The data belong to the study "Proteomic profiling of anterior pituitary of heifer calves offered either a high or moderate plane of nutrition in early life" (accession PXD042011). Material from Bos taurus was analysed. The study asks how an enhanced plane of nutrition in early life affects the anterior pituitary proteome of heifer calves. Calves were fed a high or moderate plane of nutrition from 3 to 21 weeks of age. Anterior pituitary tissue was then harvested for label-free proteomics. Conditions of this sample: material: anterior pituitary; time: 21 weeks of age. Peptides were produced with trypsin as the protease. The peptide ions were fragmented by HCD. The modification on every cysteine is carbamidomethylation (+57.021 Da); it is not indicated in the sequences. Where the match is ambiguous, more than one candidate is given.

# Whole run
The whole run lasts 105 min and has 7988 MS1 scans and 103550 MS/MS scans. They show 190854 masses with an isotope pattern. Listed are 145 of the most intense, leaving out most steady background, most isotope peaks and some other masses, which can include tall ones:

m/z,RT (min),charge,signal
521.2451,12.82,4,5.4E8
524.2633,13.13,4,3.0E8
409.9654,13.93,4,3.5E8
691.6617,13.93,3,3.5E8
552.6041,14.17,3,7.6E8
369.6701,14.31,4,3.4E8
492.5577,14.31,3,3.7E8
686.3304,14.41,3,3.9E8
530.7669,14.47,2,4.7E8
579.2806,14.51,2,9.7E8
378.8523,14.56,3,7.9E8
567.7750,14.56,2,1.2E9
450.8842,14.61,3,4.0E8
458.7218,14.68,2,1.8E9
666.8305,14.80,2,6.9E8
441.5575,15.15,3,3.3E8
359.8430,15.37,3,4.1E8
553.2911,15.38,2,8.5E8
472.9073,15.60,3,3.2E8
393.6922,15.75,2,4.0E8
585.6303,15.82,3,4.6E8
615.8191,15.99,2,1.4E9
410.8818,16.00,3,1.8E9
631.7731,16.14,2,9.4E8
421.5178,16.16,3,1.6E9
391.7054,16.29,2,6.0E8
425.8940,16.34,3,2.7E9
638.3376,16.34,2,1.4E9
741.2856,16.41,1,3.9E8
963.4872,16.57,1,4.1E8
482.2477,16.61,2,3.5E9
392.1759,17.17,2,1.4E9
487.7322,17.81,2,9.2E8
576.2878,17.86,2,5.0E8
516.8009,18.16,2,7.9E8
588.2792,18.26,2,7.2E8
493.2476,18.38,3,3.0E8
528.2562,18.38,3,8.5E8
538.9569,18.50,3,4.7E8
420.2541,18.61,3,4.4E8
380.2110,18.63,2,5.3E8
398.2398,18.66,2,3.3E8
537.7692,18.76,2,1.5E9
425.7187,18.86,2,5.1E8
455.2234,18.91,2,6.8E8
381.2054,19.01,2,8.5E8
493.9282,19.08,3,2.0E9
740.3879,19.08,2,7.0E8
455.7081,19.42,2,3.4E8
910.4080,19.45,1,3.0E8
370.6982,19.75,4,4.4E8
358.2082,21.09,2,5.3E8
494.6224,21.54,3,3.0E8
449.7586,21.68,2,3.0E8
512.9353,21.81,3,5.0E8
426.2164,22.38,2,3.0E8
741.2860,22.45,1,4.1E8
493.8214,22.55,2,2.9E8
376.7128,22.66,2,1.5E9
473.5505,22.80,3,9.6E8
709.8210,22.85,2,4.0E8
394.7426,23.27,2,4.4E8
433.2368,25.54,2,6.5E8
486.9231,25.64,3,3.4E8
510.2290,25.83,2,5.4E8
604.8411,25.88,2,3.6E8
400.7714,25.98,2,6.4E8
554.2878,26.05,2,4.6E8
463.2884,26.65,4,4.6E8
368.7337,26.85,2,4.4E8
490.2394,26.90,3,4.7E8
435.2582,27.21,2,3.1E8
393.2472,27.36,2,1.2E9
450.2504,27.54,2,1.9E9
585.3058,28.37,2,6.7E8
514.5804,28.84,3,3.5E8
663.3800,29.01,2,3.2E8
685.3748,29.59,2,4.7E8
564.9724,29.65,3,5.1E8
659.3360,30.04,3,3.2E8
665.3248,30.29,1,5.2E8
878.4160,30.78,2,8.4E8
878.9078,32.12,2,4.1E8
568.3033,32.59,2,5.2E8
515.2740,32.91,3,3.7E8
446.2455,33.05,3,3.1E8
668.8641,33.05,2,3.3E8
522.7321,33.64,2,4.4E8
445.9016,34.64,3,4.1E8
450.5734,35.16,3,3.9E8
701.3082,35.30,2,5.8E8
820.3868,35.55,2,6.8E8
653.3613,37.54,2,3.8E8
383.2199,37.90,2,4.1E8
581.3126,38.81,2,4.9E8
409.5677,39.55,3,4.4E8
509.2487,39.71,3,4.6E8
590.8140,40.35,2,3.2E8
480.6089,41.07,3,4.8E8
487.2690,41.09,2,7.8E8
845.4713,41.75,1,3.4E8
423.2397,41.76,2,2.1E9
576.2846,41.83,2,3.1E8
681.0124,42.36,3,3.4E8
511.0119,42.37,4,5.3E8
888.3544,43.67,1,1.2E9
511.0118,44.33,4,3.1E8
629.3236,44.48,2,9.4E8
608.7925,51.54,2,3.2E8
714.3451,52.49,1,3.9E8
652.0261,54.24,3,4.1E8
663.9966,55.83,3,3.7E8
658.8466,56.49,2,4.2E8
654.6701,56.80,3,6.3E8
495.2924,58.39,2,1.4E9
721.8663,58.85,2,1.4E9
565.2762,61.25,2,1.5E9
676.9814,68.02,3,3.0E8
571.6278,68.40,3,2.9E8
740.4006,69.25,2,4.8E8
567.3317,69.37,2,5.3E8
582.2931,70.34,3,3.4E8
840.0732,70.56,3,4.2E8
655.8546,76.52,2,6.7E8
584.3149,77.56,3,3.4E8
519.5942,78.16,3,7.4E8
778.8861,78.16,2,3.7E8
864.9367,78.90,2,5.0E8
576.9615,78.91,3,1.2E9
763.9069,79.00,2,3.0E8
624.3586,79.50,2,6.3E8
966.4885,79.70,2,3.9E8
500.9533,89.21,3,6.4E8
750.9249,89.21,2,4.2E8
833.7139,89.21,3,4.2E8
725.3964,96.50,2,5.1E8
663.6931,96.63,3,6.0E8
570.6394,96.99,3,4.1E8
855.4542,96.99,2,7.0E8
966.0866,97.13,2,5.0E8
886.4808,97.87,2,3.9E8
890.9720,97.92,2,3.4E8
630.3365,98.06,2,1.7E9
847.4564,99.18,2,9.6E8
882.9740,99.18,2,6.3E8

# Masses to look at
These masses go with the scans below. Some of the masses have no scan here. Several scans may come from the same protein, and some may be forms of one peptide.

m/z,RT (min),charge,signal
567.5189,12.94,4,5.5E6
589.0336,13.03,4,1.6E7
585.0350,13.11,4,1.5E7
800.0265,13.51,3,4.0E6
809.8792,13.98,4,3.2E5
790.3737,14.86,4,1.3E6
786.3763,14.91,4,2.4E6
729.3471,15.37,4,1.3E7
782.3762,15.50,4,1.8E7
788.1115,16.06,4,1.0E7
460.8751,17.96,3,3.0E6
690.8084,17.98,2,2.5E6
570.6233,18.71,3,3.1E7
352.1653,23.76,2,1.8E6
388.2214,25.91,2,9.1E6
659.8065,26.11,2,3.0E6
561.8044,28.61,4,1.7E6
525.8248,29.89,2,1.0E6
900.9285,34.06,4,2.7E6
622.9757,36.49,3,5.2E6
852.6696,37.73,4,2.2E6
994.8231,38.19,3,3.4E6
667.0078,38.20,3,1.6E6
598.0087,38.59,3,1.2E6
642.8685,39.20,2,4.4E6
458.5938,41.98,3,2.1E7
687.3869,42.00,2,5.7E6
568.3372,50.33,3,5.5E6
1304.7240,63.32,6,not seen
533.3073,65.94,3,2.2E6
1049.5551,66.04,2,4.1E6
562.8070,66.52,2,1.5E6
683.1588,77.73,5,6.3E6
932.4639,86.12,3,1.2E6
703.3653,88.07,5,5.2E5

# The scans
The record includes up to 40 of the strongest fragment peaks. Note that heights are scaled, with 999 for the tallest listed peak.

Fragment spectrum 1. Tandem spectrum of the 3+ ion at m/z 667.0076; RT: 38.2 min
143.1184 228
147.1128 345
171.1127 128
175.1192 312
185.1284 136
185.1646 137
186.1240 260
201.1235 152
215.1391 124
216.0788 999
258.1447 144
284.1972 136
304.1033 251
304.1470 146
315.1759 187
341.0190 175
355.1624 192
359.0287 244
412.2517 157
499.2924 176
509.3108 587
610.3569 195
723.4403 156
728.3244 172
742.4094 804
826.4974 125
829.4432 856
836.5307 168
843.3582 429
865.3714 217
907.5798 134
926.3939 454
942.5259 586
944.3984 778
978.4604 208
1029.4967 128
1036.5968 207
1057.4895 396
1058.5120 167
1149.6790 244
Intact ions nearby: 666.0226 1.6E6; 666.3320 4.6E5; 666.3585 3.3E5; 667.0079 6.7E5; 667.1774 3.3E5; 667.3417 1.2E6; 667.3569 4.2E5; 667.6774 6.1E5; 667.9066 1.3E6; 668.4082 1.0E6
Fragment assignments:
147.1128: y1 +K
742.4094: y6
829.4432: y7 +S
942.5259: y8 +L
315.1759: b3 +RAS
728.3244: b7
843.3582: b8 +D
944.3984: b9 +T
1057.4895: b10 +I
258.1447: y2-NH3
499.2924: y4-H2O
926.3939: b9-H2O
1029.4967: a10
201.1235: internal LS
215.1391: internal TI
355.1624: internal PQE
Plausible peptides: {"RASPNSDDTILSPQELQK": "90%"}
From: Armadillo repeat-containing X-linked protein 3 (ARMCX3, E1BE36)

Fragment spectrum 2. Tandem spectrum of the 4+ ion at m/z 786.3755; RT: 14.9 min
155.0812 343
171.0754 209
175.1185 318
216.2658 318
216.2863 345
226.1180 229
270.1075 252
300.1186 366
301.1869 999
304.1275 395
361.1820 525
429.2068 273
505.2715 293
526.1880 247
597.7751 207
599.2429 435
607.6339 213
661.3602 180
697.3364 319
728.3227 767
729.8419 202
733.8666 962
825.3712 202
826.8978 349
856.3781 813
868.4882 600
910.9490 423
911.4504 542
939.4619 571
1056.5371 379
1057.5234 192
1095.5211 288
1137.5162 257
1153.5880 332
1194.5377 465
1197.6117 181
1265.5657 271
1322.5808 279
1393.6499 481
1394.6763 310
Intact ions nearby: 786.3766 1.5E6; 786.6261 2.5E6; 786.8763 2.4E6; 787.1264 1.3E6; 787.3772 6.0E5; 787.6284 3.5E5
Fragment assignments: no ion series assigned
Plausible peptides: none found

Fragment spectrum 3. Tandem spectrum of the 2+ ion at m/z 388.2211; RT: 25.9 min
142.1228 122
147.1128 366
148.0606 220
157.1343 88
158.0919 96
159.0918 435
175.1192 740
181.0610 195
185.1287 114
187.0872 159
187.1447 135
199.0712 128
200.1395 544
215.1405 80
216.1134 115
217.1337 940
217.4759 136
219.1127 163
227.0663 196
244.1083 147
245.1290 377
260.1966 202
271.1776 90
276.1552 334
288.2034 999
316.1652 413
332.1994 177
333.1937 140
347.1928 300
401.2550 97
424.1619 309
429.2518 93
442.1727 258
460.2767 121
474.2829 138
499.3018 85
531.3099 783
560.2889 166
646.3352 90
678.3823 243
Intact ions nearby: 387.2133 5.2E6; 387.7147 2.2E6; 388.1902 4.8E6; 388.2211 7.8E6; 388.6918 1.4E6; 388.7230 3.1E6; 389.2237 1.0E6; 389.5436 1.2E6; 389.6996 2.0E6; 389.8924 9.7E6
Fragment assignments:
148.0606: y1 +E
276.1552: y2 +K
347.1928: y3 +A
460.2767: y4 +I
531.3099: y5 +A
678.3823: y6 +F
245.1290: b2 +PF
316.1652: b3 +A
429.2518: b4 +I
217.1337: a2
401.2550: a4
332.1994: internal FAI
Plausible peptides: {"PFAIAKE": "99%"}
From: Peptidyl-prolyl cis-trans isomerase B (PPIB, P80311)

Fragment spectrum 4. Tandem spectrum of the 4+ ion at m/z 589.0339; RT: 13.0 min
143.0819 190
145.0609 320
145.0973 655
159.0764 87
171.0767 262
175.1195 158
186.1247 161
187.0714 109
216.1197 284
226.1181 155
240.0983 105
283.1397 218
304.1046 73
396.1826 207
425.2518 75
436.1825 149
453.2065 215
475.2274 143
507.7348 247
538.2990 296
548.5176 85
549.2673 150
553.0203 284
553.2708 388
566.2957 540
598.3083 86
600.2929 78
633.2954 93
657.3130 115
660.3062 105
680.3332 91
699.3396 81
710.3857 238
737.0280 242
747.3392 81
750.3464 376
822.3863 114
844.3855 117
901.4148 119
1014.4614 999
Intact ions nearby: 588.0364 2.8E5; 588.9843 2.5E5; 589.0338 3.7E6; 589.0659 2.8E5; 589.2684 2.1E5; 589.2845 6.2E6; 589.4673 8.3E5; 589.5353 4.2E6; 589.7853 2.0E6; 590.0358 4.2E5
Fragment assignments:
175.1195: y1 +R
475.2274: y4 +NGE
660.3062: y6 +GQ
747.3392: y7 +S
844.3855: y8 +P
901.4148: y9 +G
1014.4614: y10 +P(+15.99)
507.7348: y10++
600.2929: y12++ +GK
657.3130: y13++ +N
750.3464: y15++ +GE
680.3332: y20+++
699.3396: y21+++ +G
737.0280: y22+++ +P(+15.99)
553.0203: y22++++
145.0609: b2 +GS
240.0983: b3-H2O
553.2708: y22++++ isotope
Plausible peptides: {"GSP(+15.99)GP(+15.99)QGIKGENGKP(+15.99)GPSGQNGER": "70%"}
From: Collagen alpha-1(III) chain (COL3A1, P04258), if the peptide is right

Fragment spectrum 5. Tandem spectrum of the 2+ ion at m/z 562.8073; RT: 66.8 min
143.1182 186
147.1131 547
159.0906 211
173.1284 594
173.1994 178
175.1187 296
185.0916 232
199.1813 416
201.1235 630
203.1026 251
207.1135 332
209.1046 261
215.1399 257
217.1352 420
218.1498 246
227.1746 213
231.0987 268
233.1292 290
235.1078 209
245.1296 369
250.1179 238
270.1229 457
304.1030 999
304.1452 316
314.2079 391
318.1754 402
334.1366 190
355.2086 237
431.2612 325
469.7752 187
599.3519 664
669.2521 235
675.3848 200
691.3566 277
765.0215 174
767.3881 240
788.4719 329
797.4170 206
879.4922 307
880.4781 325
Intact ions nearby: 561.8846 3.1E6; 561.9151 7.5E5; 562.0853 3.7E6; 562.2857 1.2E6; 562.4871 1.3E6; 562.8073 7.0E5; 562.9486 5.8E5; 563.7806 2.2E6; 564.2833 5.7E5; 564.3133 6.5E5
Fragment assignments: no ion series assigned
Plausible peptides: none found

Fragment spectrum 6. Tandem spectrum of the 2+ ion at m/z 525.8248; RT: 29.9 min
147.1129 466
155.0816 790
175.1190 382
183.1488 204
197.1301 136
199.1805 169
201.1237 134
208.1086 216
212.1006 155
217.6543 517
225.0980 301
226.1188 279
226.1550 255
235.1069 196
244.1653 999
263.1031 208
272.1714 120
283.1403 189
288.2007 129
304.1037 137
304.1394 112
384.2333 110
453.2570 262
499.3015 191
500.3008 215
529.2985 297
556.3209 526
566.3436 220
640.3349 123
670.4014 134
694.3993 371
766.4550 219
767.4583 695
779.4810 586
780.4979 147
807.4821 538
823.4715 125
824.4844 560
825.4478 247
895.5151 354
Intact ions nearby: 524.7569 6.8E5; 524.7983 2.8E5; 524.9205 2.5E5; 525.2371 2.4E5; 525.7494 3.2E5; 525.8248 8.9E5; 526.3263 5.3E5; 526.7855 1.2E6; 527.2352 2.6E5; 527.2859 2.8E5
Fragment assignments:
147.1129: y1 +K
244.1653: y2 +P
453.2570: b5
566.3436: b6 +L
694.3993: b7 +Q
807.4821: b8 +L
226.1550: y2-H2O
226.1188: internal GAP
Plausible peptides: {"RGAPALQLPK": "99%"}
From: Forkhead box protein K1 (FOXK1, F1MP14)

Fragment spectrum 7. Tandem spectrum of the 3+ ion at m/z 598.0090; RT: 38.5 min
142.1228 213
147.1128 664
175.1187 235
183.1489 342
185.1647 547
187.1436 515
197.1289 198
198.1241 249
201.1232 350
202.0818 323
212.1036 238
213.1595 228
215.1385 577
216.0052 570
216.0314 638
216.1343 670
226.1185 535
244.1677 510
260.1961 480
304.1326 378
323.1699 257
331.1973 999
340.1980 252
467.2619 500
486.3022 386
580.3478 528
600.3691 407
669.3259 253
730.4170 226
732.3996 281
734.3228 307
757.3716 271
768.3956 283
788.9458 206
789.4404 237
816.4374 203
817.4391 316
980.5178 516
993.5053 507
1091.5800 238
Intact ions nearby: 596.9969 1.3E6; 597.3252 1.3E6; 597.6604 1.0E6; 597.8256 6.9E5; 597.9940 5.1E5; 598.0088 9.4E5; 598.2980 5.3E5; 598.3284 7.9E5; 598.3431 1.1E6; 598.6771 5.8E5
Fragment assignments:
147.1128: y1 +K
486.3022: y4 +PNK
732.3996: y12++
788.9458: y13++ +L
216.1343: b2 +SK
198.1241: b2-H2O
789.4404: y13++ isotope
Plausible peptides: {"SKLDFLRPYSVPNKK": "90%"}
From: Proteasome subunit beta type-7 (PSMB7, Q2TBP0)

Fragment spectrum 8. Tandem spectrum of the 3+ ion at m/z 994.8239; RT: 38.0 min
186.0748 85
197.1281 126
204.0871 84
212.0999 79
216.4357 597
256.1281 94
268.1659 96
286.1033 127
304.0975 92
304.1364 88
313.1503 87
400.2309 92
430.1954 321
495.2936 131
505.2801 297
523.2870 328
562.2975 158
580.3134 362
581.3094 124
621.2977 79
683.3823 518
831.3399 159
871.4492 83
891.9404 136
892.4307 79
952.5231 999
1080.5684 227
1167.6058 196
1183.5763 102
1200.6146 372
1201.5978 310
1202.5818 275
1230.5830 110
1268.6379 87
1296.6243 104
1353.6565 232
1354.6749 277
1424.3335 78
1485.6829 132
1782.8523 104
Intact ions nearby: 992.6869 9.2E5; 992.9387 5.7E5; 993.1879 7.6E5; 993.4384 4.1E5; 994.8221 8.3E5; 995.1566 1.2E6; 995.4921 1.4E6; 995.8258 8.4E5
Fragment assignments:
400.2309: y4
683.3823: y7 +P(+15.99)GI
952.5231: y10 +P(+15.99)GV
1080.5684: y12 +GA
1167.6058: y13 +S
1353.6565: y15 +GE
1230.5830: y27++
256.1281: b3 +GPT
313.1503: b4 +G
523.2870: b6 +PI
580.3134: b7 +G
505.2801: b6-H2O
562.2975: b7-H2O
495.2936: a6
268.1659: internal GPI
286.1033: internal P(+15.99)GD
430.1954: internal DKGE
Plausible peptides: {"GPTGPIGP(+15.99)P(+15.99)GPAGQP(+15.99)GDKGESGAP(+15.99)GVP(+15.99)GIAGPR": "20%", "GPTGPIGPP(+15.99)GP(+15.99)AGQP(+15.99)GDKGESGAP(+15.99)GVP(+15.99)GIAGPR": "20%"}
From: Collagen alpha-1(III) chain (COL3A1, P04258), if the peptide is right

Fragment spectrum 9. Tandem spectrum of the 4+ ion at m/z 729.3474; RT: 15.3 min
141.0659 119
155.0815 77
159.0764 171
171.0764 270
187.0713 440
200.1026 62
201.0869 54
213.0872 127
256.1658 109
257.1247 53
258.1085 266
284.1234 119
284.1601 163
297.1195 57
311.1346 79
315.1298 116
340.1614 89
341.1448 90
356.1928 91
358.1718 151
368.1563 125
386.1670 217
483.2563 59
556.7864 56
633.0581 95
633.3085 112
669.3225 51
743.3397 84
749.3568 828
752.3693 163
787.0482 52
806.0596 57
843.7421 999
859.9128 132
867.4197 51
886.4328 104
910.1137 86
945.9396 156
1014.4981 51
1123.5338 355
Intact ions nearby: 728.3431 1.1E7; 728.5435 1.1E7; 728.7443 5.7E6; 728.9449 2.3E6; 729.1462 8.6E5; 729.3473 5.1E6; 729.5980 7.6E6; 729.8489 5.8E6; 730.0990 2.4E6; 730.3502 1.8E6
Fragment assignments:
752.3693: y16++
859.9128: y19++ +SGA
945.9396: y21++ +GD
1123.5338: y25++
749.3568: y25+++
787.0482: y26+++ +I
806.0596: y27+++ +G
843.7421: y28+++ +P(+15.99)
867.4197: y29+++ +A
886.4328: y30+++ +G
910.1137: y31+++ +A
187.0713: b2 +GE
258.1085: b3 +A
315.1298: b4 +G
386.1670: b5 +A
669.3225: b8 +P(+15.99)GI
297.1195: b4-H2O
368.1563: b5-H2O
159.0764: a2
358.1718: a5
155.0815: internal GP
171.0764: internal P(+15.99)G
200.1026: internal AGA
201.0869: internal EA
284.1601: internal P(+15.99)GI
356.1928: internal P(+15.99)GGK
Plausible peptides: {"GEAGAP(+15.99)GIP(+15.99)GGKGDSGAP(+15.99)GERGPP(+15.99)GAGGPP(+15.99)GPR": "25%"}
From: Collagen alpha-1(III) chain (COL3A1, P04258), if the peptide is right

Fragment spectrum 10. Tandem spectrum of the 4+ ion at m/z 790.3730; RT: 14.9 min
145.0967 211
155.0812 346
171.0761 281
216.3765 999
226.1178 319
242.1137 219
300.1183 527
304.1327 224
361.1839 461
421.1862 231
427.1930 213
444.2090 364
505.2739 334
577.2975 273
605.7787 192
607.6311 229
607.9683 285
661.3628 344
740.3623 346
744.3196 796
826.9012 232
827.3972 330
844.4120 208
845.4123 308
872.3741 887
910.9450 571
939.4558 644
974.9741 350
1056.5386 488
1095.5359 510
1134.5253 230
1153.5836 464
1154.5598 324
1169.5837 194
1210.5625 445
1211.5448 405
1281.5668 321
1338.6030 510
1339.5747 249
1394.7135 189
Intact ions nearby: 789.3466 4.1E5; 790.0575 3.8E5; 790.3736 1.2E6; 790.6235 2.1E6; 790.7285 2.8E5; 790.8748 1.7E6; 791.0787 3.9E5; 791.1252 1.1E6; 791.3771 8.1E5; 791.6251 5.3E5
Fragment assignments: no ion series assigned
Plausible peptides: no reliable match

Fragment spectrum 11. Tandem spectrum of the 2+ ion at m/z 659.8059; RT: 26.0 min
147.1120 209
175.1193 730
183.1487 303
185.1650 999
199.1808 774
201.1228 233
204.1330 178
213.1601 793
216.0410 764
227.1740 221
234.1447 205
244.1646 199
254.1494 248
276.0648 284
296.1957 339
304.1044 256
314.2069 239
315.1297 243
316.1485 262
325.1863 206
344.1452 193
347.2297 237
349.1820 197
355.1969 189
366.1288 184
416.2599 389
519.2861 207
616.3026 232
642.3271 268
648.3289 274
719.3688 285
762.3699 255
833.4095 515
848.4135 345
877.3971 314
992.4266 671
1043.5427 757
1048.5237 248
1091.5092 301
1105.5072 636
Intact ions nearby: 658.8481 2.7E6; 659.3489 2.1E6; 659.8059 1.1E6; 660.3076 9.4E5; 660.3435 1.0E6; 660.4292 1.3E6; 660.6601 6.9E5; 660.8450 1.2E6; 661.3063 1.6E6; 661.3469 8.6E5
Fragment assignments:
175.1193: y1 +R
349.1820: y3 +SS
519.2861: y5 +AV
648.3289: y6 +E
719.3688: y7 +A
833.4095: y8 +N
1043.5427: y10 +PL
276.0648: b2 +DC
315.1297: internal NAE
325.1863: internal PLN
Plausible peptides: {"DCPLNAEAVSSR": "99%"}
From: AP complex subunit beta (AP1B1, A0AAA9T8P4)

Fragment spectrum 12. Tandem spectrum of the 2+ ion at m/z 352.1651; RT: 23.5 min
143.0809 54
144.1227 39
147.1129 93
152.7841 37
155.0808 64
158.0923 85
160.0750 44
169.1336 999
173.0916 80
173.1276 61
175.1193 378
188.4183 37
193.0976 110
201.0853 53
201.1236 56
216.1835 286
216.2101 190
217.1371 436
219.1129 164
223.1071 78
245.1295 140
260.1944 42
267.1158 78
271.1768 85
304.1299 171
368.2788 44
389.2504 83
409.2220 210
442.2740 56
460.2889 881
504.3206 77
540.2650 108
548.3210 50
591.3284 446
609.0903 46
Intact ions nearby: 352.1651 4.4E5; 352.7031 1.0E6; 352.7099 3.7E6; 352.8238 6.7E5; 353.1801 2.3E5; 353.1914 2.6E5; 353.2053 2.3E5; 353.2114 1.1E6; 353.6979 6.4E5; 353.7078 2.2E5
Fragment assignments: no ion series assigned
Plausible peptides: none found

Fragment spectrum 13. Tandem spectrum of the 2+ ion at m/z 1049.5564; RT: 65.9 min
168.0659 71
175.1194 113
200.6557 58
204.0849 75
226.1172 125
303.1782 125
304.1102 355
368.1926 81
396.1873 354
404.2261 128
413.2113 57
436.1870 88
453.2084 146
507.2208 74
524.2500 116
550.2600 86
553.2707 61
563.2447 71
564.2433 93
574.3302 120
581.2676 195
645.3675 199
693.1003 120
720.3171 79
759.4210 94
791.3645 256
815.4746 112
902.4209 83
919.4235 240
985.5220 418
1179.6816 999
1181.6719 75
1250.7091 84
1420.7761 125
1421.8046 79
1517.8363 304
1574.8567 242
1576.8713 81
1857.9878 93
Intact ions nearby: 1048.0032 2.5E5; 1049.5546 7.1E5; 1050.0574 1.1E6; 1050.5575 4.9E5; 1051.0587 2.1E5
Fragment assignments:
175.1194: y1 +R
303.1782: y3 +GA
404.2261: y4 +T
574.3302: y6 +GL
645.3675: y7 +A
815.4746: y9 +GI
1179.6816: y13
1250.7091: y14 +A
1420.7761: y16 +P(+15.99)G
1517.8363: y17 +P
759.4210: y17++
1574.8567: y18 +G
985.5220: y22++
396.1873: b5
524.2500: b6 +Q
581.2676: b7 +G
791.3645: b9 +PP(+15.99)
919.4235: b11 +GA
507.2208: b6-NH3
564.2433: b7-NH3
368.1926: a5
553.2707: a7
226.1172: internal PQ
453.2084: internal P(+15.99)GPQG
550.2600: internal P(+15.99)GPQGP
Plausible peptides: {"GAP(+15.99)GPQGPP(+15.99)GAPGPLGIAGLTGAR": "60%", "GAPGP(+15.99)QGPP(+15.99)GAPGPLGIAGLTGAR": "10%"}
From: Collagen alpha-1(III) chain (COL3A1, P04258), if the peptide is right

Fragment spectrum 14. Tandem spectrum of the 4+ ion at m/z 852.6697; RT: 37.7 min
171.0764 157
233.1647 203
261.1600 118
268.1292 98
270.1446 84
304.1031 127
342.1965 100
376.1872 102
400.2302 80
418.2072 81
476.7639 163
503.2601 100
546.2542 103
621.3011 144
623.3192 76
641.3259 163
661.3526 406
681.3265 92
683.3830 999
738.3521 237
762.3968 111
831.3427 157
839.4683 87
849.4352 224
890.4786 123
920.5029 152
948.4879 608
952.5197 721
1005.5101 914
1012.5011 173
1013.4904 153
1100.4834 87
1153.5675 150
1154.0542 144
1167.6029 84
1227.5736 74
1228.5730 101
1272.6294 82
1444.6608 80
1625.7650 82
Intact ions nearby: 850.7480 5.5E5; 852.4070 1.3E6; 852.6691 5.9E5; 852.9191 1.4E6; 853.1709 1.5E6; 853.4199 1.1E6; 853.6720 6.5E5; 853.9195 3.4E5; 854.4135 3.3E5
Fragment assignments:
400.2302: y4
683.3830: y7 +P(+15.99)GI
342.1965: y7++
839.4683: y9 +GV
952.5197: y10 +P(+15.99)
476.7639: y10++
1167.6029: y13 +SGA
681.3265: b7
738.3521: b8 +G
418.2072: b9++ +P
948.4879: b10 +I
1005.5101: b11 +G
503.2601: b11++
1272.6294: b14 +PP(+15.99)G
1228.5730: b27++
171.0764: internal P(+15.99)G
268.1292: internal GPP(+15.99)
270.1446: internal P(+15.99)GV
Plausible peptides: {"DGPRGPTGPIGPP(+15.99)GP(+15.99)AGQP(+15.99)GDKGESGAP(+15.99)GVP(+15.99)GIAGPR": "35%"}
From: Collagen alpha-1(III) chain (COL3A1, P04258), if the peptide is right

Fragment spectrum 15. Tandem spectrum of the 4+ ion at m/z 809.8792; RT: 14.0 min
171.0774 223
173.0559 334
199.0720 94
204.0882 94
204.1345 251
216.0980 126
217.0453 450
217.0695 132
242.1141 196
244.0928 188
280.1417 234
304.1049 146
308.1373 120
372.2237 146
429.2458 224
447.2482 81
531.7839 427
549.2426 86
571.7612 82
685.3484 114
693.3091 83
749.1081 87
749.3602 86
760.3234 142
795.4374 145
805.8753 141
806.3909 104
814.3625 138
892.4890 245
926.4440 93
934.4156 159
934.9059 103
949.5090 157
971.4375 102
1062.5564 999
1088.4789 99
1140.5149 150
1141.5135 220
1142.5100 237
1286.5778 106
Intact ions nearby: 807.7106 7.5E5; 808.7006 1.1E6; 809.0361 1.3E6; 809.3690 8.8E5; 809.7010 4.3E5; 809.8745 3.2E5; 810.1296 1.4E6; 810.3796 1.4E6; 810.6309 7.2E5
Fragment assignments:
204.1345: y2 +GK
372.2237: y4 +PA
429.2458: y5 +G
795.4374: y9
892.4890: y10 +P
949.5090: y11 +G
1062.5564: y12 +P(+15.99)
531.7839: y12++
685.3484: y15++ +P(+15.99)GH
926.4440: y21++
749.1081: y33++++
173.0559: b2 +DG
244.0928: b3 +A
693.3091: b15++
934.4156: b21++
216.0980: a3
171.0774: internal P(+15.99)G
242.1141: internal GAP(+15.99)
308.1373: internal P(+15.99)GH
549.2426: internal P(+15.99)GAP(+15.99)GH
749.3602: y33++++ isotope
Plausible peptides: {"DGAP(+15.99)GAKGDRGENGSP(+15.99)GAP(+15.99)GAP(+15.99)GHP(+15.99)GPP(+15.99)GPVGPAGK": "30%"}
From: Collagen alpha-1(III) chain (COL3A1, P04258), if the peptide is right

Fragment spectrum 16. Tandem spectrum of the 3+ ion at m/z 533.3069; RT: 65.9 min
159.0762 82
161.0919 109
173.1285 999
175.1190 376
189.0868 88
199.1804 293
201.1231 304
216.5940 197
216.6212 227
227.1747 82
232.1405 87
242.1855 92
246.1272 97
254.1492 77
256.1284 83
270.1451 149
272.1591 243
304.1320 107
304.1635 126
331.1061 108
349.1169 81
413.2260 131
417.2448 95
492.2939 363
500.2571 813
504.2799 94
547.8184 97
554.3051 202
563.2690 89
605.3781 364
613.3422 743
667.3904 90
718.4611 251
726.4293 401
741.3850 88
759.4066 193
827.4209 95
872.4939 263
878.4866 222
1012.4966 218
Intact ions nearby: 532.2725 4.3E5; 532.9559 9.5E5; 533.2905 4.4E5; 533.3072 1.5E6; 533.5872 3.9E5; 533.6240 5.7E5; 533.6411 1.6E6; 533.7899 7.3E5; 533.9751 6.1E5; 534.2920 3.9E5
Fragment assignments:
175.1190: y1 +R
413.2260: y3 +TH
500.2571: y4 +S
613.3422: y5 +L
726.4293: y6 +L
547.8184: y10++
242.1855: b2 +IK
504.2799: b4 +FD
759.4066: b7 +PGT
872.4939: b8 +L
741.3850: b7-H2O
254.1492: internal GTL-H2O
256.1284: internal PGT
272.1591: internal GTL
Plausible peptides: {"IKFDPGTLLLSTHR": "99%"}
From: Vacuolar protein-sorting-associated protein 36 (VPS36, A5PK00)

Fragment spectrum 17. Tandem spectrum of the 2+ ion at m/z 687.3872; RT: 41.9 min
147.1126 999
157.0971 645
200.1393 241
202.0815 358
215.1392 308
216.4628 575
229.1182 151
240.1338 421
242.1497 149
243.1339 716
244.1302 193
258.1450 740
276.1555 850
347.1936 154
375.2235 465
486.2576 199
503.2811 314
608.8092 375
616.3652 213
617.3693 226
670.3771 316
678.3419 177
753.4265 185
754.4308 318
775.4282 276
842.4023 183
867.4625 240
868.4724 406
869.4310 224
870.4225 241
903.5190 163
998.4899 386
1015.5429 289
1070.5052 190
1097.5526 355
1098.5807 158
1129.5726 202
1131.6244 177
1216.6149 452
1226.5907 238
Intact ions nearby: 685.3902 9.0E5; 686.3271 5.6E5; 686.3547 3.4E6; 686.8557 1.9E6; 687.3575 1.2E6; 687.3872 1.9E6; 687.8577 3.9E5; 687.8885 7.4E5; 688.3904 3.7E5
Fragment assignments:
276.1555: y2 +KE
347.1936: y3 +A
775.4282: y7
903.5190: y8 +K
1131.6244: y10 +VE
243.1339: b2 +IE
258.1450: y2-H2O
1015.5429: y9-NH3
215.1392: a2
486.2576: internal EVEK
Plausible peptides: {"IEVEKPFAIAKE": "90%"}
From: Peptidyl-prolyl cis-trans isomerase B (PPIB, P80311)

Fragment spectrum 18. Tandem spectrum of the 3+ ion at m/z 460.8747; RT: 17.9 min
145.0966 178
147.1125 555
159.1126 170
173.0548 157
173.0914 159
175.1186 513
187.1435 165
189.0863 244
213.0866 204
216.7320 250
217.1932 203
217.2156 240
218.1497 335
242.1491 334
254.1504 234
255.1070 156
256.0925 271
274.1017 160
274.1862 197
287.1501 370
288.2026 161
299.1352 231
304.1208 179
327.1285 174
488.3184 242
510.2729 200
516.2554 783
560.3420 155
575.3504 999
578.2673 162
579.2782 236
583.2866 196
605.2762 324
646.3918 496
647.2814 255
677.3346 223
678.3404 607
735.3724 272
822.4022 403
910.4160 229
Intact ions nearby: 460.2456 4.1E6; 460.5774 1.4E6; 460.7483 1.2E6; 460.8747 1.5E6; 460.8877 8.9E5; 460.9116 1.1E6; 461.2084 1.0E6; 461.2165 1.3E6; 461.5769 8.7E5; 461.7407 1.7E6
Fragment assignments:
147.1125: y1 +K
218.1497: y2 +A
605.2762: y5 +EEE
516.2554: b4
287.1501: b2-NH3
Plausible peptides: {"FRPDMEEEEAK": "90%"}
From: Proteasome subunit beta type-7 (PSMB7, Q2TBP0)

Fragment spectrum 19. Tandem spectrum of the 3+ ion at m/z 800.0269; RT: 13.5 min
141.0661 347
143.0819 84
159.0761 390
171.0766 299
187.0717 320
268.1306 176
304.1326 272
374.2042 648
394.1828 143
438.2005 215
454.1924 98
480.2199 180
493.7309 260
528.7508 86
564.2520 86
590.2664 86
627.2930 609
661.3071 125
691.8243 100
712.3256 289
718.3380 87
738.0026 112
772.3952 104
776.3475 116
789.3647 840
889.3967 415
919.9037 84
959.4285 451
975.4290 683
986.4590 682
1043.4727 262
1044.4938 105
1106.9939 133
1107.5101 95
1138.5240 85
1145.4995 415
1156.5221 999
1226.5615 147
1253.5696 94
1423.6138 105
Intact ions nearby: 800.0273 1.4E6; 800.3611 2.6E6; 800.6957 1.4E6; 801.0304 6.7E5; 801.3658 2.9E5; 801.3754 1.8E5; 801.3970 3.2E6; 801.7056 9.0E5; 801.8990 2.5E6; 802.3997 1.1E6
Fragment assignments:
374.2042: y4
889.3967: y10
986.4590: y11 +P
493.7309: y11++
1043.4727: y12 +G
1156.5221: y13 +P(+15.99)
1253.5696: y14 +P
627.2930: y14++
712.3256: y16++ +P(+15.99)G
738.0026: y25+++
187.0717: b2 +GE
454.1924: b5 +P(+15.99)GP
975.4290: b11
1145.4995: b13 +P(+15.99)G
1138.5240: y13-H2O
159.0761: a2
143.0819: internal P(+15.99)G-CO
171.0766: internal P(+15.99)G
268.1306: internal P(+15.99)GP
394.1828: internal QGHA
438.2005: internal P(+15.99)GPP(+15.99)G
590.2664: internal P(+15.99)GPQGH
Plausible peptides: {"GEP(+15.99)GPQGHAGAP(+15.99)GPP(+15.99)GPP(+15.99)GSNGSP(+15.99)GGK": "35%"}
From: a variant or close relative of Collagen alpha-1(III) chain (COL3A1, P04258), if the peptide is right

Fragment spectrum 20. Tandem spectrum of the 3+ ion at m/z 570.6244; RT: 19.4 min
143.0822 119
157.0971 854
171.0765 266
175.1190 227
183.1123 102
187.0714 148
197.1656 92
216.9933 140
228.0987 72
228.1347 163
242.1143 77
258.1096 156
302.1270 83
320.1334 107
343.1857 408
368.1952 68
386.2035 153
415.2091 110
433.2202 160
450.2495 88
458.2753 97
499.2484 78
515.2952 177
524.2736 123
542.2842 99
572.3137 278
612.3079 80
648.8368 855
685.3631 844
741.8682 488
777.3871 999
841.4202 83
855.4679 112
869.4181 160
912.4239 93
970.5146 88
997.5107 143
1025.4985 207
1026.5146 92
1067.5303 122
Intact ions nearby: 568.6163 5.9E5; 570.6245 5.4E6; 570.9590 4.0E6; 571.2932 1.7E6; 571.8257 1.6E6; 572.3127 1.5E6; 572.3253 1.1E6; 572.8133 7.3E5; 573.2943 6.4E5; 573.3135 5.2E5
Fragment assignments:
175.1190: y1 +R
458.2753: y4 +P(+15.99)GL
515.2952: y5 +G
572.3137: y6 +G
685.3631: y7 +P(+15.99)
343.1857: y7++
855.4679: y9 +GL
648.8368: y13++
741.8682: y15++ +GE
777.3871: y16++ +A
157.0971: b2 +GV
228.1347: b3 +A
912.4239: b10
1025.4985: b11 +L
997.5107: a11
143.0822: internal P(+15.99)G-CO
171.0765: internal P(+15.99)G
187.0714: internal GE
228.0987: internal P(+15.99)GG
258.1096: internal AGE
612.3079: internal P(+15.99)GRDGL
Plausible peptides: {"GVAGEP(+15.99)GRDGLP(+15.99)GGP(+15.99)GLR": "70%"}
From: Collagen alpha-1(III) chain (COL3A1, P04258) (or a close relative), if the peptide is right

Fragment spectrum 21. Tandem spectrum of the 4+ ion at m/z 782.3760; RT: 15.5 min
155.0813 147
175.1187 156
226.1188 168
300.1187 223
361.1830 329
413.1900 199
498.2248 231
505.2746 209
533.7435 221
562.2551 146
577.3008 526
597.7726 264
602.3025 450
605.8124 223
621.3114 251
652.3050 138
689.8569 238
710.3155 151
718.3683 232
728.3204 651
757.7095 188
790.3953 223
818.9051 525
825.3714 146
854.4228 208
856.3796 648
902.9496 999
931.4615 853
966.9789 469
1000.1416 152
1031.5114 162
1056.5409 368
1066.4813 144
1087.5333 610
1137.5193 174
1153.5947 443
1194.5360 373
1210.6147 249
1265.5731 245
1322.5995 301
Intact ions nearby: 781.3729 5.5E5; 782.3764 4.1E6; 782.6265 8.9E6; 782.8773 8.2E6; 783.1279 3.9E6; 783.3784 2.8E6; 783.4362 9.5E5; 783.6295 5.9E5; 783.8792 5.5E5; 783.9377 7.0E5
Fragment assignments:
175.1187: y1 +R
361.1830: y3 +GE
1056.5409: y10
1153.5947: y11 +P
577.3008: y11++
1210.6147: y12 +G
605.8124: y12++
689.8569: y14++ +PA
718.3683: y15++ +G
790.3953: y17++ +GS
818.9051: y18++ +G
854.4228: y19++ +A
902.9496: y20++ +P
602.3025: y20+++
931.4615: y21++ +G
621.3114: y21+++
966.9789: y22++ +A
1087.5333: y25++ +P(+15.99)GA
757.7095: y26+++ +P
1000.1416: y34+++
856.3796: b10
1066.4813: b12 +PP(+15.99)
533.7435: b12++
562.2551: b13++ +G
1194.5360: b14 +A
597.7726: b14++
1265.5731: b15 +A
1322.5995: b16 +G
155.0813: internal GP
226.1188: internal AGP
300.1187: internal P(+15.99)GE
Plausible peptides: {"GAP(+15.99)GEKGEGGPP(+15.99)GAAGPAGGSGPAGPP(+15.99)GP(+15.99)QGVKGER": "55%"}
From: Collagen alpha-1(III) chain (COL3A1, P04258), if the peptide is right

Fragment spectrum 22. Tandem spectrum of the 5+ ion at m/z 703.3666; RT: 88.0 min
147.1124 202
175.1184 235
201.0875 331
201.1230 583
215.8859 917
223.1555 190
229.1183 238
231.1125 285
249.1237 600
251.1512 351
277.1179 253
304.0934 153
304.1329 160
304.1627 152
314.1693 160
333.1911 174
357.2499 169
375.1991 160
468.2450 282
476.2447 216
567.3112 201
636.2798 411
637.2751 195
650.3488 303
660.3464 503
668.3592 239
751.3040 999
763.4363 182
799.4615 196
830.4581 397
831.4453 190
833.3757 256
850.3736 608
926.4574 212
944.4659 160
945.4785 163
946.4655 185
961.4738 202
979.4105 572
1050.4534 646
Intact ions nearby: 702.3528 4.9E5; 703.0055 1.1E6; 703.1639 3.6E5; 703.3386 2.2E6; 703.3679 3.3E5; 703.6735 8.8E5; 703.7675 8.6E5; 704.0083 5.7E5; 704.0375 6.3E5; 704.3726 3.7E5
Fragment assignments:
147.1124: y1 +K
333.1911: y2 +W
660.3464: y6
830.4581: y8 +GL
961.4738: y9 +M
251.1512: b2 +HL
944.4659: y9-NH3
223.1555: a2
Plausible peptides: {"HLFTGPILSGHQDVFNKPTLNSFMGLGQAAWK with an M+1 precursor": "60%"}
From: Fumarylacetoacetase (FAH, A5PKH3), if the peptide is right

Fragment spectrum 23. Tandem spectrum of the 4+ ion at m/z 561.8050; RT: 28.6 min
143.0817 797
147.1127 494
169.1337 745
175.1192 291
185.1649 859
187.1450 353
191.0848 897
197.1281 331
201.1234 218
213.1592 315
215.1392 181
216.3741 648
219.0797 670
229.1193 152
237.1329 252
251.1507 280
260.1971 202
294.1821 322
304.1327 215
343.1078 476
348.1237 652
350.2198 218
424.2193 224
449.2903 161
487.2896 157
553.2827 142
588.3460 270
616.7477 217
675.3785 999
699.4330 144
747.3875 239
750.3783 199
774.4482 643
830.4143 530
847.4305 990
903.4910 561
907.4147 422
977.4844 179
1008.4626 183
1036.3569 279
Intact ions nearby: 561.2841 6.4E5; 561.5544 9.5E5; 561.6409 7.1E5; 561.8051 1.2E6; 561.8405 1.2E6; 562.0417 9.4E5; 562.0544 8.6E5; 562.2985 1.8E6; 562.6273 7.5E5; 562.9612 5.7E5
Fragment assignments:
147.1127: y1 +K
750.3783: y7
847.4305: y8 +P
424.2193: y8++
213.1592: b2 +IV
449.2903: b4 +VH
699.4330: b6 +LH
350.2198: b6++
830.4143: y8-NH3
185.1649: a2
Plausible peptides: {"IVVHLHPAASNKEPGPFQSSK with an M+1 precursor": "90%"}
From: Vacuolar protein-sorting-associated protein 36 (VPS36, A5PK00)

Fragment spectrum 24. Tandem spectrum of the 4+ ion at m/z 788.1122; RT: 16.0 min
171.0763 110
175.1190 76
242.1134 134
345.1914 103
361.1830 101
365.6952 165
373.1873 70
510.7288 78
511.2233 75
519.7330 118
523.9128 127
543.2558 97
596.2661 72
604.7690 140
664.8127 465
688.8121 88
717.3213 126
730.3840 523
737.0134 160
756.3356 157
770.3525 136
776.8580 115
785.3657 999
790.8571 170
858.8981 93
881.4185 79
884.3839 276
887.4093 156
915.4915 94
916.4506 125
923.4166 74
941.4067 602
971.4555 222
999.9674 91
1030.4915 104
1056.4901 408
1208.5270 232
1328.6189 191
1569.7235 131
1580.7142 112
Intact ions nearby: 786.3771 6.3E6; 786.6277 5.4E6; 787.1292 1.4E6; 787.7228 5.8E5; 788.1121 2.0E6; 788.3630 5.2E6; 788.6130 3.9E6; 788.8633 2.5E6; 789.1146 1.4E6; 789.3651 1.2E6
Fragment assignments:
175.1190: y1 +R
361.1830: y3 +GE
730.3840: y7
365.6952: y7++
916.4506: y9 +GE
1030.4915: y10 +N
1328.6189: y13 +P(+15.99)GQ
664.8127: y13++
1569.7235: y16 +P(+15.99)GA
785.3657: y16++
523.9128: y16+++
858.8981: y17++ +F
887.4093: y18++ +G
971.4555: y20++ +PA
999.9674: y21++ +G
1056.4901: y22++ +P(+15.99)
737.0134: y23+++ +P
884.3839: b9
941.4067: b10 +G
519.7330: b11++ +P
1208.5270: b13 +P(+15.99)G
604.7690: b13++
688.8121: b15++ +PA
717.3213: b16++ +G
1580.7142: b17 +F
790.8571: b17++
776.8580: y16-NH3++
510.7288: b11-H2O++
511.2233: b11-NH3++
171.0763: internal GP(+15.99)
242.1134: internal P(+15.99)GA
373.1873: internal PAGF
543.2558: internal P(+15.99)GPAGF
Plausible peptides: {"GGP(+15.99)GERGEQGPP(+15.99)GPAGFP(+15.99)GAP(+15.99)GQNGEP(+15.99)GAKGER": "35%"}
From: Collagen alpha-1(III) chain (COL3A1, P04258), if the peptide is right

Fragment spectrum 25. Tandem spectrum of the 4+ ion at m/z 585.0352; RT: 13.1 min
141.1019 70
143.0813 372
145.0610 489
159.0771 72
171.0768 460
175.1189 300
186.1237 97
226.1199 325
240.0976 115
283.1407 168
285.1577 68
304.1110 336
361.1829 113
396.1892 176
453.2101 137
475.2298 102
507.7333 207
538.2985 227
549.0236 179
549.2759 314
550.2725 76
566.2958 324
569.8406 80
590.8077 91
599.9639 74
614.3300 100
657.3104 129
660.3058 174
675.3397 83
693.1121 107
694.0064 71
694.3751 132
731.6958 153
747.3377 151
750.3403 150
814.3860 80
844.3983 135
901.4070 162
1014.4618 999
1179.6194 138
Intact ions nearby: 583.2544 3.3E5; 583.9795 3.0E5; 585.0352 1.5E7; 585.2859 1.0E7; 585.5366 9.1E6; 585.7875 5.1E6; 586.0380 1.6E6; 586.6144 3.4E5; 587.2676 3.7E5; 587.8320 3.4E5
Fragment assignments:
175.1189: y1 +R
361.1829: y3 +GE
475.2298: y4 +N
660.3058: y6 +GQ
747.3377: y7 +S
844.3983: y8 +P
901.4070: y9 +G
1014.4618: y10 +P(+15.99)
507.7333: y10++
657.3104: y13++ +NGK
750.3403: y15++ +GE
814.3860: y16++ +K
599.9639: y18+++ +GI
694.0064: y21+++ +GPQ
731.6958: y22+++ +P(+15.99)
549.0236: y22++++
145.0610: b2 +GS
240.0976: b3-H2O
143.0813: internal P(+15.99)G-CO
171.0768: internal P(+15.99)G
186.1237: internal KG
226.1199: internal PQ
283.1407: internal GPQ
396.1892: internal P(+15.99)GPQ
453.2101: internal P(+15.99)GPQG
566.2958: internal P(+15.99)GPQGI
549.2759: y22++++ isotope
Plausible peptides: {"GSP(+15.99)GPQGIKGENGKP(+15.99)GPSGQNGER": "70%"}
From: Collagen alpha-1(III) chain (COL3A1, P04258), if the peptide is right

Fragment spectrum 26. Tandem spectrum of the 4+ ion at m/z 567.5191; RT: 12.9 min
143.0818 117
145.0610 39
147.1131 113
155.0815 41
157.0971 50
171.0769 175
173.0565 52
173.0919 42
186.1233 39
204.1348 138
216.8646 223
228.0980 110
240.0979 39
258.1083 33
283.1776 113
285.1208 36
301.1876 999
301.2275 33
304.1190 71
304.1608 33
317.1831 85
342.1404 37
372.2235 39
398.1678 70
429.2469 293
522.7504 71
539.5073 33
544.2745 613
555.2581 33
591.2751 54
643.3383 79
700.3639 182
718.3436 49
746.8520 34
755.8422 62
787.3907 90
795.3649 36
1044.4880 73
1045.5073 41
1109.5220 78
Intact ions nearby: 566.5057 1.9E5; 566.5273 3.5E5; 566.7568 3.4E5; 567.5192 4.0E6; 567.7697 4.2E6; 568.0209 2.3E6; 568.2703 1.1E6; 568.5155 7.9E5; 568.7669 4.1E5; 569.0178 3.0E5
Fragment assignments:
147.1131: y1 +K
204.1348: y2 +G
301.1876: y3 +P
372.2235: y4 +A
429.2469: y5 +G
544.2745: y6 +D
643.3383: y7 +V
700.3639: y8 +G
787.3907: y9 +S
1044.4880: y12 +P(+15.99)GS
522.7504: y12++
718.3436: y24+++
228.0980: b3 +GGP(+15.99)
285.1208: b4 +G
342.1404: b5 +G
186.1233: y2-H2O
283.1776: y3-H2O
143.0818: internal GP(+15.99)-CO
145.0610: internal GS
155.0815: internal GP
157.0971: internal GV
171.0769: internal GP(+15.99)
173.0565: internal GD
240.0979: internal P(+15.99)GS-H2O
258.1083: internal P(+15.99)GS
398.1678: internal P(+15.99)GGP(+15.99)G
Plausible peptides: {"GGP(+15.99)GGP(+15.99)GPKGDKGEP(+15.99)GSSGVDGAPGK": "65%"}
From: Collagen alpha-1(III) chain (COL3A1, P04258), if the peptide is right

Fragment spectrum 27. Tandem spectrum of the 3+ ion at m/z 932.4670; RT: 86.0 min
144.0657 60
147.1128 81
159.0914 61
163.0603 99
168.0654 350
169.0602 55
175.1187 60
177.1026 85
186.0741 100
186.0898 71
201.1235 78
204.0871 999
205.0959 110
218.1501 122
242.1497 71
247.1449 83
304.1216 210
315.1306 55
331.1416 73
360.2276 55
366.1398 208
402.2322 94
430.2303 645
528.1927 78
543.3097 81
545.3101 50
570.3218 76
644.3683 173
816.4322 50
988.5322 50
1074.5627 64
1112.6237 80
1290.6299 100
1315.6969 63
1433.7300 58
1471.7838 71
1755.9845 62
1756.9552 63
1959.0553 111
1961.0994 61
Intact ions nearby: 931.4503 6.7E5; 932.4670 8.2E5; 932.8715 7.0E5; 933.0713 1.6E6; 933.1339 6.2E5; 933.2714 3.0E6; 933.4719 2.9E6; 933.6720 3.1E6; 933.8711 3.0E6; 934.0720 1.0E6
Fragment assignments:
147.1128: y1 +K
218.1501: y2 +A
430.2303: y4 +PD
543.3097: y5 +L
1112.6237: y10
247.1449: b2 +VF
360.2276: b3 +L
545.3101: b5 +QG
644.3683: b6 +V
201.1235: y2-NH3
144.0657: HexNAc fragment
168.0654: HexNAc-2H2O
186.0741: HexNAc-H2O
204.0871: HexNAc
366.1398: HexHexNAc
528.1927: Hex2HexNAc
1755.9845: Y0
1959.0553: Y1
242.1497: internal LQ
Plausible peptides: {"VFLQGVQLNLTLPDAK, glycosylated (about 1038 Da of glycan, composition uncertain), taking the precursor as the M+1 isotope peak": "90%"}
From: Lysosome-associated membrane glycoprotein 1 (LAMP1, Q05204)

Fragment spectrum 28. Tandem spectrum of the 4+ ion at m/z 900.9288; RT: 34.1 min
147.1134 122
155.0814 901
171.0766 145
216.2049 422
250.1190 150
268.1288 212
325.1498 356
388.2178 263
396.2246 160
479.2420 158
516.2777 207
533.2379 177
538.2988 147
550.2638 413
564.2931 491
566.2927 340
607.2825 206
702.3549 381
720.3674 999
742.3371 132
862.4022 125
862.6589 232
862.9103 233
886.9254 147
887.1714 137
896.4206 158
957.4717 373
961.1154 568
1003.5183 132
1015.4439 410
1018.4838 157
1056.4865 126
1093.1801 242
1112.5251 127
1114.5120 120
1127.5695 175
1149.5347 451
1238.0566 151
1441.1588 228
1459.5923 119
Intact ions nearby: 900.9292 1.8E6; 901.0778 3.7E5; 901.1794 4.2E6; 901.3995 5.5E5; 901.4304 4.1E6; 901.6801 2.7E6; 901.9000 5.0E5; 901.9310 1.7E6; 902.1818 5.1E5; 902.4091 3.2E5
Fragment assignments:
147.1134: y1 +K
388.2178: y4 +P(+15.99)GA
516.2777: y6 +GA
957.4717: y10
479.2420: y10++
1127.5695: y12 +GL
564.2931: y12++
1056.4865: y22++
1441.1588: y31++
961.1154: y31+++
155.0814: b2 +GP
268.1288: b3 +P(+15.99)
325.1498: b4 +G
550.2638: b6 +PQ
607.2825: b7 +G
720.3674: b8 +L
1003.5183: b11 +P(+15.99)GL
250.1190: b3-H2O
533.2379: b6-NH3
702.3549: b8-H2O
896.4206: precursor-H2O++++
171.0766: internal P(+15.99)G
396.2246: internal PQGL
566.2927: internal P(+15.99)GPQGL
Plausible peptides: {"GPP(+15.99)GPQGLP(+15.99)GLAGTAGEP(+15.99)GRDGNP(+15.99)GSDGLP(+15.99)GRDGAP(+15.99)GAK": "35%"}
From: Collagen alpha-1(III) chain (COL3A1, P04258), if the peptide is right

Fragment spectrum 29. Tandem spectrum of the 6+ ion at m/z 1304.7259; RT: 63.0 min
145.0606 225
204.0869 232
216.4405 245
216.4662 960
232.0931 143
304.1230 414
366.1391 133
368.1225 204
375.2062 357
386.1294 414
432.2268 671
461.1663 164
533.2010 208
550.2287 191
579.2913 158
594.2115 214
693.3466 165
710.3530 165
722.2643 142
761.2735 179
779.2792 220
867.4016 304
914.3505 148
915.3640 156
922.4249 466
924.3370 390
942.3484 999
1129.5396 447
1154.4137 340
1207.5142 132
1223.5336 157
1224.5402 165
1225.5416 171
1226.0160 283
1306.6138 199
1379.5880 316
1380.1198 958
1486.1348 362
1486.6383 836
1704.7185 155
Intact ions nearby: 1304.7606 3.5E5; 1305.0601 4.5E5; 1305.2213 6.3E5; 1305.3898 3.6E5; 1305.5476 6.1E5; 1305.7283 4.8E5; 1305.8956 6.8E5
Fragment assignments: no ion series assigned
Plausible peptides: no confident match

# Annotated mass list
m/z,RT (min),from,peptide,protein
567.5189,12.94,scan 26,GGP(+15.99)GGP(+15.99)GPKGDKGEP(+15.99)GSSGVDGAPGK (uncertain),"COL3A1, if the peptide is right"
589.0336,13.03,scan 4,GSP(+15.99)GP(+15.99)QGIKGENGKP(+15.99)GPSGQNGER (uncertain),"COL3A1, if the peptide is right"
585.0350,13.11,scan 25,GSP(+15.99)GPQGIKGENGKP(+15.99)GPSGQNGER (uncertain),"COL3A1, if the peptide is right"
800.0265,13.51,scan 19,GEP(+15.99)GPQGHAGAP(+15.99)GPP(+15.99)GPP(+15.99)GSNGSP(+15.99)GGK (only a guess),"a variant or close relative of COL3A1, if the peptide is right"
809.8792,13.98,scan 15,DGAP(+15.99)GAKGDRGENGSP(+15.99)GAP(+15.99)GAP(+15.99)GHP(+15.99)GPP(+15.99)GPVGPAGK (only a guess),"COL3A1, if the peptide is right"
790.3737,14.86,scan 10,not assigned,-
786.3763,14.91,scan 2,not assigned,-
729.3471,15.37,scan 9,GEAGAP(+15.99)GIP(+15.99)GGKGDSGAP(+15.99)GERGPP(+15.99)GAGGPP(+15.99)GPR (only a guess),"COL3A1, if the peptide is right"
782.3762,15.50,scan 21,GAP(+15.99)GEKGEGGPP(+15.99)GAAGPAGGSGPAGPP(+15.99)GP(+15.99)QGVKGER (uncertain),"COL3A1, if the peptide is right"
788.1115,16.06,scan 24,GGP(+15.99)GERGEQGPP(+15.99)GPAGFP(+15.99)GAP(+15.99)GQNGEP(+15.99)GAKGER (only a guess),"COL3A1, if the peptide is right"
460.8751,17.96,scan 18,FRPDMEEEEAK,PSMB7
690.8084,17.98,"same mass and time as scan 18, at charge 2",FRPDMEEEEAK,PSMB7
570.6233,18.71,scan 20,GVAGEP(+15.99)GRDGLP(+15.99)GGP(+15.99)GLR (uncertain),"COL3A1 (or a close relative), if the peptide is right"
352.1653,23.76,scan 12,not assigned,-
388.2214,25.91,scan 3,PFAIAKE,PPIB
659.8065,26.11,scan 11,DCPLNAEAVSSR,AP1B1
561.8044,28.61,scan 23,IVVHLHPAASNKEPGPFQSSK with an M+1 precursor,VPS36
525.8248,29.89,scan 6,RGAPALQLPK,FOXK1
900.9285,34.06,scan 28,GPP(+15.99)GPQGLP(+15.99)GLAGTAGEP(+15.99)GRDGNP(+15.99)GSDGLP(+15.99)GRDGAP(+15.99)GAK (only a guess),"COL3A1, if the peptide is right"
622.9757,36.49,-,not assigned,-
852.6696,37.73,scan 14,DGPRGPTGPIGPP(+15.99)GP(+15.99)AGQP(+15.99)GDKGESGAP(+15.99)GVP(+15.99)GIAGPR (only a guess),"COL3A1, if the peptide is right"
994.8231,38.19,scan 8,GPTGPIGP(+15.99)P(+15.99)GPAGQP(+15.99)GDKGESGAP(+15.99)GVP(+15.99)GIAGPR (only a guess),"COL3A1, if the peptide is right"
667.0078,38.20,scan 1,RASPNSDDTILSPQELQK,ARMCX3
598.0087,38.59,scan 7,SKLDFLRPYSVPNKK,PSMB7
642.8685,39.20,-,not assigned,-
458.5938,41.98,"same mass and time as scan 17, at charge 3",IEVEKPFAIAKE,PPIB
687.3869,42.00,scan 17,IEVEKPFAIAKE,PPIB
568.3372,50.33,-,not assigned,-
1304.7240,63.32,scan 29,not assigned,-
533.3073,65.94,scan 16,IKFDPGTLLLSTHR,VPS36
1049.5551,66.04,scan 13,GAP(+15.99)GPQGPP(+15.99)GAPGPLGIAGLTGAR (uncertain),"COL3A1, if the peptide is right"
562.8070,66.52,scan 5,not assigned,-
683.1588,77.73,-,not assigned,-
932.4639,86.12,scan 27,"VFLQGVQLNLTLPDAK carrying about 1038 Da of N-glycan of unsettled composition, taking the precursor as the M+1 isotope peak",LAMP1
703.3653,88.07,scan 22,HLFTGPILSGHQDVFNKPTLNSFMGLGQAAWK with an M+1 precursor (uncertain),"FAH, if the peptide is right"

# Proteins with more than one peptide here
- Scans 3 and 17: 2 peptides of Peptidyl-prolyl cis-trans isomerase B (PPIB, P80311). These scans cover residues 205-216 of its 216 residues.
- Scans 7 and 18: 2 peptides of Proteasome subunit beta type-7 (PSMB7, Q2TBP0). These scans cover residues 185-195 and 224-238 of its 277 residues.
- Scans 16 and 23: 2 peptides of Vacuolar protein-sorting-associated protein 36 (VPS36, A5PK00). These scans cover residues 33-46 and 82-102 of its 386 residues.